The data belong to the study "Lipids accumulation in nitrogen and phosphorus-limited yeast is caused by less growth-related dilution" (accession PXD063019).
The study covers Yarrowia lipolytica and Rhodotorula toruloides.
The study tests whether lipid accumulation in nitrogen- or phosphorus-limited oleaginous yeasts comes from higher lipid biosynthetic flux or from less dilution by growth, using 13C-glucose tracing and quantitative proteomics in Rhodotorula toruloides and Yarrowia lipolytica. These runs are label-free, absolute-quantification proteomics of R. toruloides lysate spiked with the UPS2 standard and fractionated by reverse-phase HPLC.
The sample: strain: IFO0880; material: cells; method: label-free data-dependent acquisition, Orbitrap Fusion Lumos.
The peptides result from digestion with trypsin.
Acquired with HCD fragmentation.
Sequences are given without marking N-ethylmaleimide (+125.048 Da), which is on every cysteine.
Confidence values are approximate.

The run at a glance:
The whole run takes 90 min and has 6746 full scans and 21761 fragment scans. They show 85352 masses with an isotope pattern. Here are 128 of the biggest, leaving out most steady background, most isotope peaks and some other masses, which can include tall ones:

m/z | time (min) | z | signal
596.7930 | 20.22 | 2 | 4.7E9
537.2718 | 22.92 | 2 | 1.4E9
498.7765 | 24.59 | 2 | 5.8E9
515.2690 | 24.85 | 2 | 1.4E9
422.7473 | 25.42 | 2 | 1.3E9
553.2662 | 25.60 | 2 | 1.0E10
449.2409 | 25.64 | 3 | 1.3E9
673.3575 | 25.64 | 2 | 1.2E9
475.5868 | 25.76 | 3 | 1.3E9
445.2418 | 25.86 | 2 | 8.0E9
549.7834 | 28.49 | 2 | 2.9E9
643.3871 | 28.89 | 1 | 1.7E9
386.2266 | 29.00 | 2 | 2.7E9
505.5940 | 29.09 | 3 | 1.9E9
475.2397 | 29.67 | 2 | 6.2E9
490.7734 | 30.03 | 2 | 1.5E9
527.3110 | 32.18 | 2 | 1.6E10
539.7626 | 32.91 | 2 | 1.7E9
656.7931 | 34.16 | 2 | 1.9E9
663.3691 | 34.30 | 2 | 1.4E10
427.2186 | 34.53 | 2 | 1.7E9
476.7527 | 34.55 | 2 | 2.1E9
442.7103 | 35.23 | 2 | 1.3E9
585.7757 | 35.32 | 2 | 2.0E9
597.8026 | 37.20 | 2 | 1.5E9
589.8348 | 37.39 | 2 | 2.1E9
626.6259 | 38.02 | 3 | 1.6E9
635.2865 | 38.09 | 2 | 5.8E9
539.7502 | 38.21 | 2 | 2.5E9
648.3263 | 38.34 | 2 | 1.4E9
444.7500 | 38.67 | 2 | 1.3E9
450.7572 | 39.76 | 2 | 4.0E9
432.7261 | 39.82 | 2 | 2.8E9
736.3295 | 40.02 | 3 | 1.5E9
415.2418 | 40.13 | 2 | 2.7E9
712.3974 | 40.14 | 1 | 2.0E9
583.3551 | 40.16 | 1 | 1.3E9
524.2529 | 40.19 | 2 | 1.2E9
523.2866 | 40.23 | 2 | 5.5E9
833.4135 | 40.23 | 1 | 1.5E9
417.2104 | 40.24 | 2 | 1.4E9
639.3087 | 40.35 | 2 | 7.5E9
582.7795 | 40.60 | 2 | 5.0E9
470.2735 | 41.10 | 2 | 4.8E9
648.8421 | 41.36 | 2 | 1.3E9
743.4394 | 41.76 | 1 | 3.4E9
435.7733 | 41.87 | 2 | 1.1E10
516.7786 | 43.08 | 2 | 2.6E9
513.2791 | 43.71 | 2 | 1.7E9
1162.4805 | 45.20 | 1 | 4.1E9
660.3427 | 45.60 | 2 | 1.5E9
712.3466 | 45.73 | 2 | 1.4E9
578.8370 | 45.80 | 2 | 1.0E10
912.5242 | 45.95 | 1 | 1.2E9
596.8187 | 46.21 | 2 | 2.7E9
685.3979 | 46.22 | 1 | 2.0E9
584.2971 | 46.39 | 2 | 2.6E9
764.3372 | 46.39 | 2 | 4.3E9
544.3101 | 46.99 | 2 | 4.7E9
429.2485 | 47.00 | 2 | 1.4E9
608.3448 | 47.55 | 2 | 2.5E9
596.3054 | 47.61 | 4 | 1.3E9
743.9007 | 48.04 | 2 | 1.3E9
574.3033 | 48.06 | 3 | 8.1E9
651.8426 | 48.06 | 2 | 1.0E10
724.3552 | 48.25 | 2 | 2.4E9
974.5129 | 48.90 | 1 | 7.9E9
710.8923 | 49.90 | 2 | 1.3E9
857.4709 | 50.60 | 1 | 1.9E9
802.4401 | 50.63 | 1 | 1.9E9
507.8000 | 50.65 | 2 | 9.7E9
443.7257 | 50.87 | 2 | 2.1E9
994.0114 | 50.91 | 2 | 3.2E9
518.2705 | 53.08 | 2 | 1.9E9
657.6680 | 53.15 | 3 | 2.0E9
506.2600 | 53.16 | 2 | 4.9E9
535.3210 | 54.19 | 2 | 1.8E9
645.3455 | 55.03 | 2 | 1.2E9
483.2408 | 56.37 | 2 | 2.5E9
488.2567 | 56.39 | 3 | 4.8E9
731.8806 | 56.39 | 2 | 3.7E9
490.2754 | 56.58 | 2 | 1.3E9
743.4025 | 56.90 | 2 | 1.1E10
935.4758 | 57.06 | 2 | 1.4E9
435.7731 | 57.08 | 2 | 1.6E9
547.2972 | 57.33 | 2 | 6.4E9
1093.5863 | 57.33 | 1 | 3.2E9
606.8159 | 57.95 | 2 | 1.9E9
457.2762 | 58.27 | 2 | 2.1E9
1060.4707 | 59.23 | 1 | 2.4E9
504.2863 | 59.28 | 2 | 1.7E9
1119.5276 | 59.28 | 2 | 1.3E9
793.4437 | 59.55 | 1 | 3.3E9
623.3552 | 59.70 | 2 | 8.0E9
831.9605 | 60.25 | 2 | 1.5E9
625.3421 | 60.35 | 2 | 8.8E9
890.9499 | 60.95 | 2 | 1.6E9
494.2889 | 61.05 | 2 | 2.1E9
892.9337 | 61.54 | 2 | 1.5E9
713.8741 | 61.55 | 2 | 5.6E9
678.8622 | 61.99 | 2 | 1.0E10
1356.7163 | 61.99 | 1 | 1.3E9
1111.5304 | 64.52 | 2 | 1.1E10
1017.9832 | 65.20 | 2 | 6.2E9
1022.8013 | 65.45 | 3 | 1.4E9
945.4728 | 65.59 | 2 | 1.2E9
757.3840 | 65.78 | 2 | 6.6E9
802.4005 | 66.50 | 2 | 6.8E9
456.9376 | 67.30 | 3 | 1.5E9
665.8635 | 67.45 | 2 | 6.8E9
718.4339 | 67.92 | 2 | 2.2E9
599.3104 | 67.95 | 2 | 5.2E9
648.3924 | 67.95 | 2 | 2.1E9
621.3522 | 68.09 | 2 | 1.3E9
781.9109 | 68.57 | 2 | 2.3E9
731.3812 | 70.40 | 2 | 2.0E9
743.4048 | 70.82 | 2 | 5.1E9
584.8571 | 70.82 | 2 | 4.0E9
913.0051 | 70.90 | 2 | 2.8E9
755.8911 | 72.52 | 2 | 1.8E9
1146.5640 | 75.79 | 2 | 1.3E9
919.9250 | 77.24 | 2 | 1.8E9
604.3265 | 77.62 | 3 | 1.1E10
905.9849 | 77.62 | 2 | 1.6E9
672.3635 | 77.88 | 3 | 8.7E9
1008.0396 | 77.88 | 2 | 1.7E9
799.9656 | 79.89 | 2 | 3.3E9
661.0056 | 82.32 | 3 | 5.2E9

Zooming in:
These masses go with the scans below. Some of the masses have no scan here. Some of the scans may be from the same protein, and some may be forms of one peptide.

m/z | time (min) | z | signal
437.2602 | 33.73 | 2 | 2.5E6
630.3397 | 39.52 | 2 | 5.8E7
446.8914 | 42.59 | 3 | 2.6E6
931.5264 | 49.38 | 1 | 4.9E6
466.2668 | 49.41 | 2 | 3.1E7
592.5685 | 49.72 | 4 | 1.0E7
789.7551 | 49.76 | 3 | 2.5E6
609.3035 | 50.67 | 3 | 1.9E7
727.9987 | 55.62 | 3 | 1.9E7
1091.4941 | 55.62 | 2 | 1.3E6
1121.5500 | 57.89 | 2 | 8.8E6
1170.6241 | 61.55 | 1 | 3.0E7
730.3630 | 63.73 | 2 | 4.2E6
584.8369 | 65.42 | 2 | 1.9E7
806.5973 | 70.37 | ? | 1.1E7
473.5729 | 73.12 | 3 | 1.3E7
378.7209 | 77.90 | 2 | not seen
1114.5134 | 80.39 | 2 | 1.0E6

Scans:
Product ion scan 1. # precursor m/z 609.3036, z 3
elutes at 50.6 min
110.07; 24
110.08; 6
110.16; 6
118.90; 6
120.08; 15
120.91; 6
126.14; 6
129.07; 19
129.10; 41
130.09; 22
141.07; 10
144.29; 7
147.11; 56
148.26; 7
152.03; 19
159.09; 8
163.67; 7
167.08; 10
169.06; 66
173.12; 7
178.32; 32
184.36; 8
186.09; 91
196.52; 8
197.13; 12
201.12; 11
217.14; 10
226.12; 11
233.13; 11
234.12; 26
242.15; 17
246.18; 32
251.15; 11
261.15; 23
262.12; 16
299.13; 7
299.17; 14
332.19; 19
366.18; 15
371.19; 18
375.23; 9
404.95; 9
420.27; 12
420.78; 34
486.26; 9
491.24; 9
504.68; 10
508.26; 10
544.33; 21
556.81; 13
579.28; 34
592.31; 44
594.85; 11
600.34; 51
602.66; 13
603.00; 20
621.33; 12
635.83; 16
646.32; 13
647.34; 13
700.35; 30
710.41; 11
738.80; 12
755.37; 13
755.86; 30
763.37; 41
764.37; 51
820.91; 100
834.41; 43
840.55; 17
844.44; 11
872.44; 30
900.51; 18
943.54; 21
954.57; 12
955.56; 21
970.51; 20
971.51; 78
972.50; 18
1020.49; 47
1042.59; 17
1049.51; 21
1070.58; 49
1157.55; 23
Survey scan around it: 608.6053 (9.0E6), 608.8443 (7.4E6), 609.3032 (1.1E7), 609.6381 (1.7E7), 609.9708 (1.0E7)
Labelled peaks: 147.11: y(1), 261.15: y(2), 332.19: y(3), 592.31: y(5), 763.37: y(7), 834.41: y(8), 1020.49: y(9), 1157.55: y(10), 579.28: y(10)(2+), 635.83: y(11)(2+), 700.35: y(12)(2+), 764.37: y(13)(2+), 820.91: y(14)(2+), 186.09: b(2), 299.17: b(3), 129.10: y(1)-H2O, 130.09: y(1)-NH3, 755.37: y(13)-H2O(2+), 755.86: y(13)-NH3(2+), 169.06: b(2)-NH3, 129.07: internal AG, 242.15: internal QL, 251.15: internal IH, 371.19: internal LQE, 110.07: imm(H), 159.09: imm(W)
Match: GQLQEIHWAGNPYANK - 99%
Protein: BY PROTMAP: gi|472583857|gb|EMS21473.1| two-component system, chemotaxis family, sensor kinase Cph1 [Rhodosporidium toruloides NP11] gi|647403657|emb|CDR49748.1| RHTO0S31e00738g1_1 [Rhodosporidium... (FGENESH: predicted gene_16.39, A0A0K3CR20)

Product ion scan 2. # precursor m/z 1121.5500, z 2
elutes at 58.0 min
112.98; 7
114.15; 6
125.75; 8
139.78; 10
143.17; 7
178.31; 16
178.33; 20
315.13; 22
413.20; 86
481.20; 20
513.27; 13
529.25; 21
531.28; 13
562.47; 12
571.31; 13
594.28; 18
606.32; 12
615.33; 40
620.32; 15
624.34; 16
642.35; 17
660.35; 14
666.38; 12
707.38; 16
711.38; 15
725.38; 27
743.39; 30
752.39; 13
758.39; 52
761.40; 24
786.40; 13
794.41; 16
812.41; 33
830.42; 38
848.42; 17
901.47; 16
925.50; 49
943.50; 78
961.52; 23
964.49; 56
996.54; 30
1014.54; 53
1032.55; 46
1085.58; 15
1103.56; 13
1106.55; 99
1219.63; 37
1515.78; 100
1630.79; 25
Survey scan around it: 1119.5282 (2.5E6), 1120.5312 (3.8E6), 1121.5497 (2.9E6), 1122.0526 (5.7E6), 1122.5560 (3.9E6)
Labelled peaks: 615.33: y(5), 752.39: y(6), 1106.55: y(9), 1219.63: y(10), 1515.78: y(13), 758.39: y(13)(2+), 964.49: y(17)(2+), 315.13: b(3), 481.20: b(5)-H2O, 594.28: b(6)-H2O, 413.20: internal PSLD
Match: [Acetyl]-SANPSLDPAQLPQEHPIEEK - 90%
Protein: Plasma membrane ATPase (YALI1_B28659g, A0A1D8N8T8, Yarrowia lipolytica)

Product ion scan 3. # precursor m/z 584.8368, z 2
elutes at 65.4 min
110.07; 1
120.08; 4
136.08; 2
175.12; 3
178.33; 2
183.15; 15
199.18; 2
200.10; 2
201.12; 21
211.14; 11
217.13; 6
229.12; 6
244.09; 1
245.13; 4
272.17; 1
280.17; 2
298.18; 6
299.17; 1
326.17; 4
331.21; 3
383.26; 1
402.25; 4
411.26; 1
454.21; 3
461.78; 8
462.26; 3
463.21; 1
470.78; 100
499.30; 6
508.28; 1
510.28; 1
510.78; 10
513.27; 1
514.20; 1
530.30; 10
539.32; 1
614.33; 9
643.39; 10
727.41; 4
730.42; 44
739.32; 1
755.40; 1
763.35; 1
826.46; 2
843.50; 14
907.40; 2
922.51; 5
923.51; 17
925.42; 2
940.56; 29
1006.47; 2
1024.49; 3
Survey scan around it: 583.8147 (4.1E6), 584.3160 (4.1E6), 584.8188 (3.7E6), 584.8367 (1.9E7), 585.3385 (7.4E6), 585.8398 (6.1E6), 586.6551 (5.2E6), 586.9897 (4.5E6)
Labelled peaks: 175.12: y(1), 331.21: y(3), 402.25: y(4), 530.30: y(5), 643.39: y(6), 730.42: y(7), 843.50: y(8), 940.56: y(9), 470.78: y(9)(2+), 229.12: b(2), 326.17: b(3), 513.27: y(5)-NH3, 461.78: y(9)-H2O(2+), 462.26: y(9)-NH3(2+), 508.28: b(5)-H2O, 201.12: a(2), 298.18: a(3), 183.15: internal LP-CO, 200.10: internal QA, 211.14: internal LP, 411.26: internal LPLS, 539.32: internal PLSLQ
Match: DLPLSLQAGVR - 99%
Protein: BY PROTMAP: gi|647395577|emb|CDR37101.1| RHTO0S02e10792g1_1 [Rhodosporidium toruloides] (FGENESH: predicted gene_1.112, A0A0K3CAT2)

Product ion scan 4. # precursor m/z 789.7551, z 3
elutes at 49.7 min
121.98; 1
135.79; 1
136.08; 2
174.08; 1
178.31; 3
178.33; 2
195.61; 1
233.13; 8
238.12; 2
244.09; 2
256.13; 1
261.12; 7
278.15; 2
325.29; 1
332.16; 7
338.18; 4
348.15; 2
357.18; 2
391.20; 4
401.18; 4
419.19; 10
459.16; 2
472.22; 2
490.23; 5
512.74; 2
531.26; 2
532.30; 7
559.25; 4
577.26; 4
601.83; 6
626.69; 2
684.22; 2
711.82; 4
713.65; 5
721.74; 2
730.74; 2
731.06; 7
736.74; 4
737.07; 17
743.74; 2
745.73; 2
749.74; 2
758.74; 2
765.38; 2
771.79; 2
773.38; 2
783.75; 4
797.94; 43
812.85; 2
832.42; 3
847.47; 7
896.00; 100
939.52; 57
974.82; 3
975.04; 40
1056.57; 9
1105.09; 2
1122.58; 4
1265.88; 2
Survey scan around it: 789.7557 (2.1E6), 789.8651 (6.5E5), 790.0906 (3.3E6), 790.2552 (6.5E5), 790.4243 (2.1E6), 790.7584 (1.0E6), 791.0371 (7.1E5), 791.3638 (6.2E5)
Labelled peaks: 601.83: y(10)(2+), 797.94: y(14)(2+), 847.47: y(15)(2+), 896.00: y(16)(2+), 939.52: y(17)(2+), 975.04: y(18)(2+), 1056.57: y(19)(2+), 1105.09: y(20)(2+), 737.07: y(20)(3+), 256.13: b(3), 419.19: b(4), 490.23: b(5), 577.26: b(6), 773.38: b(8), 238.12: b(3)-H2O, 401.18: b(4)-H2O, 472.22: b(5)-H2O, 559.25: b(6)-H2O, 391.20: a(4), 783.75: precursor-H2O(3+), 233.13: internal PY-CO, 261.12: internal PY, 332.16: internal PYA, 348.15: internal SPY, 357.18: internal VEQ, 136.08: imm(Y)
Match: ASPYASPVPPVVPPRPHVEQSR - 90%
Protein: BY PROTMAP: gi|647395577|emb|CDR37101.1| RHTO0S02e10792g1_1 [Rhodosporidium toruloides] (FGENESH: predicted gene_1.112, A0A0K3CAT2)

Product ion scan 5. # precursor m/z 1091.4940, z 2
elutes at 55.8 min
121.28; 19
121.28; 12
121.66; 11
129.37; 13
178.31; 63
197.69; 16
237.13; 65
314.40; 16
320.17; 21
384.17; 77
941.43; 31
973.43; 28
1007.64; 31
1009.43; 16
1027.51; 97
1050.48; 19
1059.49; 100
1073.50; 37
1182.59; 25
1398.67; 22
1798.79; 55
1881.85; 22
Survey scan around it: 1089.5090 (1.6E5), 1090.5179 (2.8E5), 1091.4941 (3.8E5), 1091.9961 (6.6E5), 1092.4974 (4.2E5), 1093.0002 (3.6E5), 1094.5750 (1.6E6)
Labelled peaks: 1182.59: y(10), 1398.67: y(12), 1798.79: y(16), 973.43: y(17)(2+), 237.13: b(2), 384.17: b(3), 1881.85: y(17)-CH4SO, 941.43: y(17)-CH4SO(2+), 320.17: b(3)-CH4SO, 1009.43: b(18)-H2O(2+), 1059.49: precursor-CH4SO(2+)
Match: VHM[Oxidation]PESSTDSDLLSEDYLK - 60%
Protein: Chorismate synthase (FGENESH: predicted gene_5.249, A0A0K3CD71), if the peptide is right

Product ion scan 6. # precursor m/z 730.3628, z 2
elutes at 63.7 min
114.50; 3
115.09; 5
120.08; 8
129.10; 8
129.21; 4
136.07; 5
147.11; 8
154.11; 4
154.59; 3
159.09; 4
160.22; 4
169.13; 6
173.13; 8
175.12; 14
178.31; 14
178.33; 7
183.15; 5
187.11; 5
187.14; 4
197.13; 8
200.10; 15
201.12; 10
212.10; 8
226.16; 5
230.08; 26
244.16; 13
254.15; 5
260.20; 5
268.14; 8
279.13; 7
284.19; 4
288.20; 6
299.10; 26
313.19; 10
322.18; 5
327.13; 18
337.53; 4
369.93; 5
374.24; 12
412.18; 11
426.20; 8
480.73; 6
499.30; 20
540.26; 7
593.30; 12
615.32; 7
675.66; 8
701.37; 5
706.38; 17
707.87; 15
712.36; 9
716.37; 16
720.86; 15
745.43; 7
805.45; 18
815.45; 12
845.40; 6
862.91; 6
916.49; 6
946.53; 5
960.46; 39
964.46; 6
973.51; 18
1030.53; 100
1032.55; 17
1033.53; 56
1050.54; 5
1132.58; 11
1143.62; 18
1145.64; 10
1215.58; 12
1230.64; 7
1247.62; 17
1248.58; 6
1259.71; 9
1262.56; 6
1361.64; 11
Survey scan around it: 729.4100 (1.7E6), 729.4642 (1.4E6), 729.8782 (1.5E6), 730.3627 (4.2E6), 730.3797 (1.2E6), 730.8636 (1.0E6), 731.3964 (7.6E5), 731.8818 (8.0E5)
Labelled peaks: 175.12: y(1), 288.20: y(2), 615.32: y(4), 716.37: y(5), 815.45: y(6), 916.49: y(7), 973.51: y(8), 1030.53: y(9), 1143.62: y(10), 1230.64: y(11), 230.08: b(2), 845.40: b(9), 299.10: b(3)-H2O, 412.18: b(4)-H2O
Match: NDSIGGTVTCVIR - 99%
Protein: Chorismate synthase (FGENESH: predicted gene_5.249, A0A0K3CD71)

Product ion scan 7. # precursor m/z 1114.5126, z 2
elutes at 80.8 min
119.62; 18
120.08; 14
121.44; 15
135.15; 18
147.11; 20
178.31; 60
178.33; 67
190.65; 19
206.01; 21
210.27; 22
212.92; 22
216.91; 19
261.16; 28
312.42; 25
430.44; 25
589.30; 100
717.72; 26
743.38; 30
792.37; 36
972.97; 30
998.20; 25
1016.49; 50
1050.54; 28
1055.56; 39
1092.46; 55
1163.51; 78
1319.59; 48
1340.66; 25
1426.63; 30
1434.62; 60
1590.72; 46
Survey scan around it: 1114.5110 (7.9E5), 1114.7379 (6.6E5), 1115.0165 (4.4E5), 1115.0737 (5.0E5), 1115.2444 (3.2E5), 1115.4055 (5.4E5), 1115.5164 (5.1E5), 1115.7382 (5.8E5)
Labelled peaks: 147.11: y(1), 589.30: y(5), 1092.46: y(10), 1163.51: y(11), 1319.59: y(13), 1434.62: y(14), 1590.72: y(16), 261.16: b(2), 120.08: imm(F)
Match: IFETFGVDGVAGEEGMPVDMK - 90%
Protein: BY PROTMAP: gi|472586036|gb|EMS23578.1| ribosome biogenesis ATPase [Rhodosporidium toruloides NP11] gi|647395561|emb|CDR37070.1| RHTO0S02e10418g1_1 [Rhodosporidium toruloides] (FGENESH: predicted gene_1.122, A0A0K3CAU1)

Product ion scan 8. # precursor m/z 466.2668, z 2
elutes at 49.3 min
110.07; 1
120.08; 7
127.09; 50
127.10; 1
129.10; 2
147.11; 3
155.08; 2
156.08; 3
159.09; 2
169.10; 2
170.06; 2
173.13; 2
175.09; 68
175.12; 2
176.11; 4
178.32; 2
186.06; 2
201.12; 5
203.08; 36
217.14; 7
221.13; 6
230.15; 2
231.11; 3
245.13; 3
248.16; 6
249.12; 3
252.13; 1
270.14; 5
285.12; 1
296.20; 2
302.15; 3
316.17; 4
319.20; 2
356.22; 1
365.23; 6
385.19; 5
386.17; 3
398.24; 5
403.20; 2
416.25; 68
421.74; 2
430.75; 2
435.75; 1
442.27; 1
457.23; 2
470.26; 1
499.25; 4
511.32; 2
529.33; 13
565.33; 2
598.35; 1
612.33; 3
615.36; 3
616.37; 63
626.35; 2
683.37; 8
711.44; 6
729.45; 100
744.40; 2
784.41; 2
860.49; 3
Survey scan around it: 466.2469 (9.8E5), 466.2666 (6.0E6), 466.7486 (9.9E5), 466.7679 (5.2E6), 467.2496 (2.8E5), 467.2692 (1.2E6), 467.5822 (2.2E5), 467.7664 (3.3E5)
Labelled peaks: 147.11: y(1), 248.16: y(2), 319.20: y(3), 416.25: y(4), 529.33: y(5), 616.37: y(6), 729.45: y(7), 365.23: y(7)(2+), 860.49: y(8), 430.75: y(8)(2+), 203.08: b(2), 316.17: b(3), 403.20: b(4), 129.10: y(1)-H2O, 230.15: y(2)-H2O, 398.24: y(4)-H2O, 511.32: y(5)-H2O, 598.35: y(6)-H2O, 711.44: y(7)-H2O, 356.22: y(7)-H2O(2+), 421.74: y(8)-H2O(2+), 385.19: b(4)-H2O, 175.09: a(2), 169.10: internal PA, 173.13: internal LS-CO, 201.12: internal LS, 217.14: internal ML-CO, 245.13: internal ML, 252.13: internal PAT-H2O, 270.14: internal PAT
Match: AMLSIPATK - 99%
Protein: Chorismate synthase (FGENESH: predicted gene_5.249, A0A0K3CD71)

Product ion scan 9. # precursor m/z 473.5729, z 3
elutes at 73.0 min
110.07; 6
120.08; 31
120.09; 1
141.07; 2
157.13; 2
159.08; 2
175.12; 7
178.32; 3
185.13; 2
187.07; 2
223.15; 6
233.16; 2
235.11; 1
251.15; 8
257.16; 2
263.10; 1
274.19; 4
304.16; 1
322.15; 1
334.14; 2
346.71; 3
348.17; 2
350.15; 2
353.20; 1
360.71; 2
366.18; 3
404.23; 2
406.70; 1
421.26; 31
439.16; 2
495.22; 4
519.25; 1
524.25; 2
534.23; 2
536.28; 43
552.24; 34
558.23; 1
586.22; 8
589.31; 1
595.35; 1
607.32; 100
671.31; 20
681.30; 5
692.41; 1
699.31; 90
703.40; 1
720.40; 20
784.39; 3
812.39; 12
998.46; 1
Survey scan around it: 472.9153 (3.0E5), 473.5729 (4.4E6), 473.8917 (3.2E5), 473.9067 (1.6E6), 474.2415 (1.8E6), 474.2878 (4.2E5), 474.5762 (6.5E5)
Labelled peaks: 175.12: y(1), 274.19: y(2), 421.26: y(3), 536.28: y(4), 607.32: y(5), 304.16: y(5)(2+), 720.40: y(6), 360.71: y(6)(2+), 251.15: b(2), 366.18: b(3), 495.22: b(4), 552.24: b(5), 699.31: b(6), 812.39: b(7), 406.70: b(7)(2+), 998.46: b(9), 257.16: y(2)-NH3, 404.23: y(3)-NH3, 519.25: y(4)-NH3, 589.31: y(5)-H2O, 348.17: b(3)-H2O, 534.23: b(5)-H2O, 681.30: b(6)-H2O, 223.15: a(2), 524.25: a(5), 671.31: a(6), 784.39: a(7), 157.13: internal IA-CO, 159.08: internal EG-CO, 185.13: internal IA, 187.07: internal EG, 235.11: internal DF-CO, 263.10: internal DF, 334.14: internal EGF, 110.07: imm(H), 120.08: imm(F)
Match: HIDEGFIADFVR - 99%
Protein: Putative alpha-amylase (AAT19DRAFT_11993, A0A2T0AEZ2)

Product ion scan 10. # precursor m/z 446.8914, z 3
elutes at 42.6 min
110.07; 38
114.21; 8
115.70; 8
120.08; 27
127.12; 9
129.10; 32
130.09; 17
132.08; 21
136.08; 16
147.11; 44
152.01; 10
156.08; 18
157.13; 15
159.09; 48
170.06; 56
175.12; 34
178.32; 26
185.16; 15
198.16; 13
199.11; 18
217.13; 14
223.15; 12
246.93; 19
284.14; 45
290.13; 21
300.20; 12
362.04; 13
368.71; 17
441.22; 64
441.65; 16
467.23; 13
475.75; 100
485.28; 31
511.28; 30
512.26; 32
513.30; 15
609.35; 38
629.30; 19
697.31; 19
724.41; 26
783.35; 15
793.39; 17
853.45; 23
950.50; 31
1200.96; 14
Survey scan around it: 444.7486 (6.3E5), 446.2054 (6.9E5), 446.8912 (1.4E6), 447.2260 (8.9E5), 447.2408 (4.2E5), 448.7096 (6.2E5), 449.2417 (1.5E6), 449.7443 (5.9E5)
Labelled peaks: 147.11: y(1), 512.26: y(4), 724.41: y(6), 853.45: y(7), 950.50: y(8), 475.75: y(8)(2+), 511.28: y(9)(2+), 129.10: y(1)-H2O, 130.09: y(1)-NH3, 467.23: y(8)-NH3(2+), 290.13: a(2), 441.22: precursor-NH3(3+), 110.07: imm(H), 159.09: imm(W)
Match: WMAPEVIHNNK - 99%
Protein: BY PROTMAP: gi|647395577|emb|CDR37101.1| RHTO0S02e10792g1_1 [Rhodosporidium toruloides] (FGENESH: predicted gene_1.112, A0A0K3CAT2)

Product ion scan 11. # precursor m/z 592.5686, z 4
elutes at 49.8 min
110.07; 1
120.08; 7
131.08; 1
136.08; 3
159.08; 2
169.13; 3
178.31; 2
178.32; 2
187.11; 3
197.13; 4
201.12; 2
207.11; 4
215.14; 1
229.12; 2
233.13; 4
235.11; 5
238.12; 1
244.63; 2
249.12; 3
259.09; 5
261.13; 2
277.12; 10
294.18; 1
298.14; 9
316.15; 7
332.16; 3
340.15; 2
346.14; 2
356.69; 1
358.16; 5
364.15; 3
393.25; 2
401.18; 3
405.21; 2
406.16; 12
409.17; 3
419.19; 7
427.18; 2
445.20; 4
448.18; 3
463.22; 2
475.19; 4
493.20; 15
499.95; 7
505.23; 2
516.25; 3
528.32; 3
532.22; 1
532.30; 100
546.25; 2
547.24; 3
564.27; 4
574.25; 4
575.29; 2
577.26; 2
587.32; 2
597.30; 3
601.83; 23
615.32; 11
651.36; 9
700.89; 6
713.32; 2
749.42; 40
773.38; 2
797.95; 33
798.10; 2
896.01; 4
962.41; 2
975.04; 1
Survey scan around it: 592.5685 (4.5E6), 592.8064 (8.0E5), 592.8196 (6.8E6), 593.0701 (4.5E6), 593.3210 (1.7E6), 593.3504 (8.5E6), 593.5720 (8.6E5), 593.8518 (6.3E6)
The same neutral mass as scan 4, at another charge and at about the same time. The peaks in common include scan 4's b(4), b(6), b(8), y(10)(2+), y(14)(2+), y(16)(2+) and y(18)(2+).
Labelled peaks: 601.83: y(10)(2+), 651.36: y(11)(2+), 700.89: y(12)(2+), 749.42: y(13)(2+), 499.95: y(13)(3+), 797.95: y(14)(2+), 532.30: y(14)(3+), 896.01: y(16)(2+), 975.04: y(18)(2+), 159.08: b(2), 419.19: b(4), 577.26: b(6), 773.38: b(8), 238.12: b(3)-H2O, 401.18: b(4)-H2O, 131.08: a(2), 169.13: internal PV-CO, 197.13: internal PV, 201.12: internal VE-CO, 207.11: internal YA-CO, 229.12: internal VE, 233.13: internal PY-CO, 235.11: internal YA, 261.13: internal PY, 294.18: internal PVP, 332.16: internal PYA, 393.25: internal VPPV, 516.25: internal PYASP, 615.32: internal PYASPV, 110.07: imm(H), 136.08: imm(Y)
Match: ASPYASPVPPVVPPRPHVEQSR - 90%
Protein: BY PROTMAP: gi|647395577|emb|CDR37101.1| RHTO0S02e10792g1_1 [Rhodosporidium toruloides] (FGENESH: predicted gene_1.112, A0A0K3CAT2)

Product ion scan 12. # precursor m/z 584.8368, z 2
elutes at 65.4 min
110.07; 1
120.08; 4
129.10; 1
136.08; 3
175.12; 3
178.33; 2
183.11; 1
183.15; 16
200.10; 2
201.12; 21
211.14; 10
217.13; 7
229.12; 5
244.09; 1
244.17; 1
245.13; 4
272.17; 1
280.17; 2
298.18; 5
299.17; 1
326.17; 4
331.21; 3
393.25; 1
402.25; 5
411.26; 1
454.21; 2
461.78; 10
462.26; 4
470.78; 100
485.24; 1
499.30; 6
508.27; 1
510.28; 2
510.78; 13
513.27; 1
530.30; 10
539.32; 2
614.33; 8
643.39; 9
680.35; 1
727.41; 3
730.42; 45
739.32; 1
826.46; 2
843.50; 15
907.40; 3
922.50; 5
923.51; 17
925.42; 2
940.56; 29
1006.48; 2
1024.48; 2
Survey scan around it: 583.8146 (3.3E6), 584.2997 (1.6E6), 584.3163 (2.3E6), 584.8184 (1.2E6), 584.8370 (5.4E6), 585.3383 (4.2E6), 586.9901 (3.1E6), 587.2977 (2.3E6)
The same precursor as scan 3 and at about the same time. The peaks in common include scan 3's y(3), y(4), y(5), y(6), y(7), y(8), y(9) and y(9)(2+).
Labelled peaks: 175.12: y(1), 331.21: y(3), 402.25: y(4), 530.30: y(5), 643.39: y(6), 730.42: y(7), 843.50: y(8), 940.56: y(9), 470.78: y(9)(2+), 229.12: b(2), 326.17: b(3), 513.27: y(5)-NH3, 461.78: y(9)-H2O(2+), 462.26: y(9)-NH3(2+), 508.27: b(5)-H2O, 201.12: a(2), 298.18: a(3), 183.15: internal LP-CO, 200.10: internal QA, 211.14: internal LP, 411.26: internal LPLS, 539.32: internal PLSLQ
Match: DLPLSLQAGVR - 99%
Protein: BY PROTMAP: gi|647395577|emb|CDR37101.1| RHTO0S02e10792g1_1 [Rhodosporidium toruloides] (FGENESH: predicted gene_1.112, A0A0K3CAT2)

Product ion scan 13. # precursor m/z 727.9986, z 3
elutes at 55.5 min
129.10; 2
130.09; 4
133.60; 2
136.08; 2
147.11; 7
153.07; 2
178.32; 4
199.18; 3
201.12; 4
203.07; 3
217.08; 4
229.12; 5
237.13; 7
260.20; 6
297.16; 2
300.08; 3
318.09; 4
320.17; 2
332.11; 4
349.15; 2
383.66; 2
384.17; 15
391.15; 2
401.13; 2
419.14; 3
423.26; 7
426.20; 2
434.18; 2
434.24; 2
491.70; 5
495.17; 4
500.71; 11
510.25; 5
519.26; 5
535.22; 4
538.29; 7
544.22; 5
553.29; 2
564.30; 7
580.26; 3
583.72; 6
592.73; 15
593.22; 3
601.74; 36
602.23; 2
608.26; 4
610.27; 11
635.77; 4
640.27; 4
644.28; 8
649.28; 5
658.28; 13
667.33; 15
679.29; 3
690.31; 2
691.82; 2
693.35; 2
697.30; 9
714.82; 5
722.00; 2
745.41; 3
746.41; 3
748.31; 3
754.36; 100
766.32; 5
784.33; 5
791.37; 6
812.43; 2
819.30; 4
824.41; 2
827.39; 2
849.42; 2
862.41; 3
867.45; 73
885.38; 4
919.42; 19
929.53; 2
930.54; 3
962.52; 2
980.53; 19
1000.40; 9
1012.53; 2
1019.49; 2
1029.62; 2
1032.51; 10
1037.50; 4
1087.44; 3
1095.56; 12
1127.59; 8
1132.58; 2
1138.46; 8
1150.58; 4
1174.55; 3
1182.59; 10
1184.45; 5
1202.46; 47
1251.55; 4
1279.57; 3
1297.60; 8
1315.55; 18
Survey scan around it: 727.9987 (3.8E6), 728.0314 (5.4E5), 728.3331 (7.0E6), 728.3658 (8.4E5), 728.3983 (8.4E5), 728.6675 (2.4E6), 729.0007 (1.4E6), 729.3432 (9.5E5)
Labelled peaks: 147.11: y(1), 260.20: y(2), 423.26: y(3), 538.29: y(4), 667.33: y(5), 754.36: y(6), 867.45: y(7), 980.53: y(8), 1095.56: y(9), 1182.59: y(10), 237.13: b(2), 384.17: b(3), 610.27: b(5), 697.30: b(6), 349.15: b(6)(2+), 784.33: b(7), 885.38: b(8), 1000.40: b(9), 500.71: b(9)(2+), 1087.44: b(10), 544.22: b(10)(2+), 1202.46: b(11), 601.74: b(11)(2+), 1315.55: b(12), 658.28: b(12)(2+), 714.82: b(13)(2+), 129.10: y(1)-H2O, 130.09: y(1)-NH3, 962.52: y(8)-H2O, 320.17: b(3)-CH4SO, 679.29: b(6)-H2O, 766.32: b(7)-H2O, 383.66: b(7)-H2O(2+), 491.70: b(9)-H2O(2+), 535.22: b(10)-H2O(2+), 1138.46: b(11)-CH4SO, 1184.45: b(11)-H2O, 592.73: b(11)-H2O(2+), 1251.55: b(12)-CH4SO, 649.28: b(12)-H2O(2+), 201.12: internal LS, 203.07: internal DS, 217.08: internal ES, 229.12: internal DL, 300.08: internal DSD-H2O, 318.09: internal DSD, 332.11: internal SED, 391.15: internal SSTD, 419.14: internal TDSD, 495.17: internal SEDY, 136.08: imm(Y)
Match: VHM[Oxidation]PESSTDSDLLSEDYLK - 99%
Protein: Chorismate synthase (FGENESH: predicted gene_5.249, A0A0K3CD71)

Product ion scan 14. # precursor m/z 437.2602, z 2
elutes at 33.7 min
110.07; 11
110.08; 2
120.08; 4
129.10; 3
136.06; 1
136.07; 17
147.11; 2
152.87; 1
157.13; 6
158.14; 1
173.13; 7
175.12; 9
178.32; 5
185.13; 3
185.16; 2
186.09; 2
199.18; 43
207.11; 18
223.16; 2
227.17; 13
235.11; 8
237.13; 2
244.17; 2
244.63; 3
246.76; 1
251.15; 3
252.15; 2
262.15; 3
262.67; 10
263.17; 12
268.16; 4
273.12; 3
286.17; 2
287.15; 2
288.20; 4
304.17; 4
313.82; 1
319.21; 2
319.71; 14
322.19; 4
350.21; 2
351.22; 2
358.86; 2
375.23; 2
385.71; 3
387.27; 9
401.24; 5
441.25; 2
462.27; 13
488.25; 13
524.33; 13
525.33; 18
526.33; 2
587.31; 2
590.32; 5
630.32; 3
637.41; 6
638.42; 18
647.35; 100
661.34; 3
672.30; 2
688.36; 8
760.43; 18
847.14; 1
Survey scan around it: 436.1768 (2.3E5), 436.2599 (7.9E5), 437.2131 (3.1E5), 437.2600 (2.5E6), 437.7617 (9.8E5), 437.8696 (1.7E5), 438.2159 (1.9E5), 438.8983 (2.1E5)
Labelled peaks: 175.12: y(1), 262.15: y(2), 375.23: y(3), 462.27: y(4), 590.32: y(5), 647.35: y(6), 760.43: y(7), 227.17: b(2), 630.32: y(6)-NH3, 199.18: a(2), 186.09: internal GQ, 273.12: internal GQS
Match: LLGQSISR - 99%
Protein: BY PROTMAP: gi|472583857|gb|EMS21473.1| two-component system, chemotaxis family, sensor kinase Cph1 [Rhodosporidium toruloides NP11] gi|647403657|emb|CDR49748.1| RHTO0S31e00738g1_1 [Rhodosporidium... (FGENESH: predicted gene_16.39, A0A0K3CR20)

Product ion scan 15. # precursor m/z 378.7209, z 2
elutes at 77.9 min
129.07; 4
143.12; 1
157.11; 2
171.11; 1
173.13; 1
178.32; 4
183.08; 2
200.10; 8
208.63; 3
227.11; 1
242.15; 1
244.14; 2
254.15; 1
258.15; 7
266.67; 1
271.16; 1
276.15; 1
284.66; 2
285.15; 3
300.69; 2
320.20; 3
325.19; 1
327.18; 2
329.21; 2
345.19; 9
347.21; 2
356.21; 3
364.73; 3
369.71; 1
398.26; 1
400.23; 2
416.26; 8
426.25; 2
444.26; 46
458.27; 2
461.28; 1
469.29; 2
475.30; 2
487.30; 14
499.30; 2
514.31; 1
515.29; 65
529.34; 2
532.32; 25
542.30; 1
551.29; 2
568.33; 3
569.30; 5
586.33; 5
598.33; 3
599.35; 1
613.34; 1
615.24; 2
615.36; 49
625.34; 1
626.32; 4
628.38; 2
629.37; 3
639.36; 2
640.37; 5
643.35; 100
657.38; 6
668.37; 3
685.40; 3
Labelled peaks: -
Match: no reliable match

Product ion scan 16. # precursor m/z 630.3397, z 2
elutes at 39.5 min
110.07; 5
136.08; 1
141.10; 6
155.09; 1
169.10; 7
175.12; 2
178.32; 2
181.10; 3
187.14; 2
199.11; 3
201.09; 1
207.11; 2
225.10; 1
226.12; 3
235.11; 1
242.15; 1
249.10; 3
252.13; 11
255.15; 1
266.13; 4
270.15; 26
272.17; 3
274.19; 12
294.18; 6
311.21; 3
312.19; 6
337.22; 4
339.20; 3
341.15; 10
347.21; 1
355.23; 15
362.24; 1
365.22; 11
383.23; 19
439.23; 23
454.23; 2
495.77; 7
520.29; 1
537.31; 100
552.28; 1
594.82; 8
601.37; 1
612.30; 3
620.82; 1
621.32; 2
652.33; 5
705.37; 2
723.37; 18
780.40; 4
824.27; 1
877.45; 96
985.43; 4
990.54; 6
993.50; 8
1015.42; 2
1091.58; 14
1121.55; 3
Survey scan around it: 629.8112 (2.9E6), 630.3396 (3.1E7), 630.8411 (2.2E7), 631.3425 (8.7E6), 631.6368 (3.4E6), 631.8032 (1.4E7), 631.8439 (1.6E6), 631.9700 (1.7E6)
Labelled peaks: 175.12: y(1), 272.17: y(2), 537.31: y(5), 780.40: y(7), 877.45: y(8), 439.23: y(8)(2+), 990.54: y(9), 495.77: y(9)(2+), 1091.58: y(10), 594.82: y(11)(2+), 169.10: b(2), 270.15: b(3), 383.23: b(4), 723.37: b(7), 255.15: y(2)-NH3, 520.29: y(5)-NH3, 252.13: b(3)-H2O, 365.22: b(4)-H2O, 141.10: a(2), 242.15: a(3), 355.23: a(4), 181.10: internal PT-H2O, 199.11: internal PT, 226.12: internal PQ, 294.18: internal PTL-H2O, 312.19: internal PTL, 339.20: internal LPQ, 341.15: internal PQD, 454.23: internal LPQD, 652.33: internal PTLPQD
Match: APTLPQDPPAPR - 99%
Protein: Putative alpha-amylase (AAT19DRAFT_11993, A0A2T0AEZ2)

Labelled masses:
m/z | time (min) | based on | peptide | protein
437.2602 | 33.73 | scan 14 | LLGQSISR | BY PROTMAP: gi|472583857|gb|EMS21473.1| two-component system, chemotaxis family, sensor kinase Cph1 [Rhodosporidium toruloides NP11] gi|647403657|emb|CDR49748.1| RHTO0S31e00738g1_1 [Rhodosporidium... (A0A0K3CR20)
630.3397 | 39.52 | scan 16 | APTLPQDPPAPR | Putative alpha-amylase (A0A2T0AEZ2)
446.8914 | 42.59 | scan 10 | WMAPEVIHNNK | BY PROTMAP: gi|647395577|emb|CDR37101.1| RHTO0S02e10792g1_1 [Rhodosporidium toruloides] (A0A0K3CAT2)
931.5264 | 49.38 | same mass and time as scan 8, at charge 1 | AMLSIPATK | Chorismate synthase (A0A0K3CD71)
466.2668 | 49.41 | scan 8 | AMLSIPATK | Chorismate synthase (A0A0K3CD71)
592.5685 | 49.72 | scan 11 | ASPYASPVPPVVPPRPHVEQSR | BY PROTMAP: gi|647395577|emb|CDR37101.1| RHTO0S02e10792g1_1 [Rhodosporidium toruloides] (A0A0K3CAT2)
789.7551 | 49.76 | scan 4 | ASPYASPVPPVVPPRPHVEQSR | BY PROTMAP: gi|647395577|emb|CDR37101.1| RHTO0S02e10792g1_1 [Rhodosporidium toruloides] (A0A0K3CAT2)
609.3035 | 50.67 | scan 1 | GQLQEIHWAGNPYANK | BY PROTMAP: gi|472583857|gb|EMS21473.1| two-component system, chemotaxis family, sensor kinase Cph1 [Rhodosporidium toruloides NP11] gi|647403657|emb|CDR49748.1| RHTO0S31e00738g1_1 [Rhodosporidium... (A0A0K3CR20)
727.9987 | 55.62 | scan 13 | VHM[Oxidation]PESSTDSDLLSEDYLK | Chorismate synthase (A0A0K3CD71)
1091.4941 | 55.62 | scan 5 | VHM[Oxidation]PESSTDSDLLSEDYLK (uncertain) | Chorismate synthase (A0A0K3CD71), if the peptide is right
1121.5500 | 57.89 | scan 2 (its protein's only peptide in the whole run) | [Acetyl]-SANPSLDPAQLPQEHPIEEK | Plasma membrane ATPase (A0A1D8N8T8) (rests on one peptide)
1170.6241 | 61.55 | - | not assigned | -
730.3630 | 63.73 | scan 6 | NDSIGGTVTCVIR | Chorismate synthase (A0A0K3CD71)
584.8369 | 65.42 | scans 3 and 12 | DLPLSLQAGVR | BY PROTMAP: gi|647395577|emb|CDR37101.1| RHTO0S02e10792g1_1 [Rhodosporidium toruloides] (A0A0K3CAT2)
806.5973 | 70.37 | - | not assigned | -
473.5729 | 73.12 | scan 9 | HIDEGFIADFVR | Putative alpha-amylase (A0A2T0AEZ2)
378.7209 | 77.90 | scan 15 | not assigned | -
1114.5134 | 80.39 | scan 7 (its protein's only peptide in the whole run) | IFETFGVDGVAGEEGMPVDMK | BY PROTMAP: gi|472586036|gb|EMS23578.1| ribosome biogenesis ATPase [Rhodosporidium toruloides NP11] gi|647395561|emb|CDR37070.1| RHTO0S02e10418g1_1 [Rhodosporidium toruloides] (A0A0K3CAU1) (rests on one peptide)

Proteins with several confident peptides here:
- Scans 1 and 14: 2 peptides of BY PROTMAP: gi|472583857|gb|EMS21473.1| two-component system, chemotaxis family, sensor kinase Cph1 [Rhodosporidium toruloides NP11] gi|647403657|emb|CDR49748.1| RHTO0S31e00738g1_1 [Rhodosporidium... (FGENESH: predicted gene_16.39, A0A0K3CR20). These scans cover residues 770-777 and 902-917 of its 1634 residues.
- Scans 3, 4, 10, 11 and 12: 3 peptides of BY PROTMAP: gi|647395577|emb|CDR37101.1| RHTO0S02e10792g1_1 [Rhodosporidium toruloides] (FGENESH: predicted gene_1.112, A0A0K3CAT2). These scans cover residues 662-683, 749-759 and 1458-1468 of its 1586 residues.
- Scans 6, 8 and 13: 3 peptides of Chorismate synthase (FGENESH: predicted gene_5.249, A0A0K3CD71). These scans cover residues 161-179, 216-228 and 249-257 of its 410 residues. Scan 5 may belong here too.
- Scans 9 and 16: 2 peptides of Putative alpha-amylase (AAT19DRAFT_11993, A0A2T0AEZ2). These scans cover residues 2-13 and 270-281 of its 528 residues.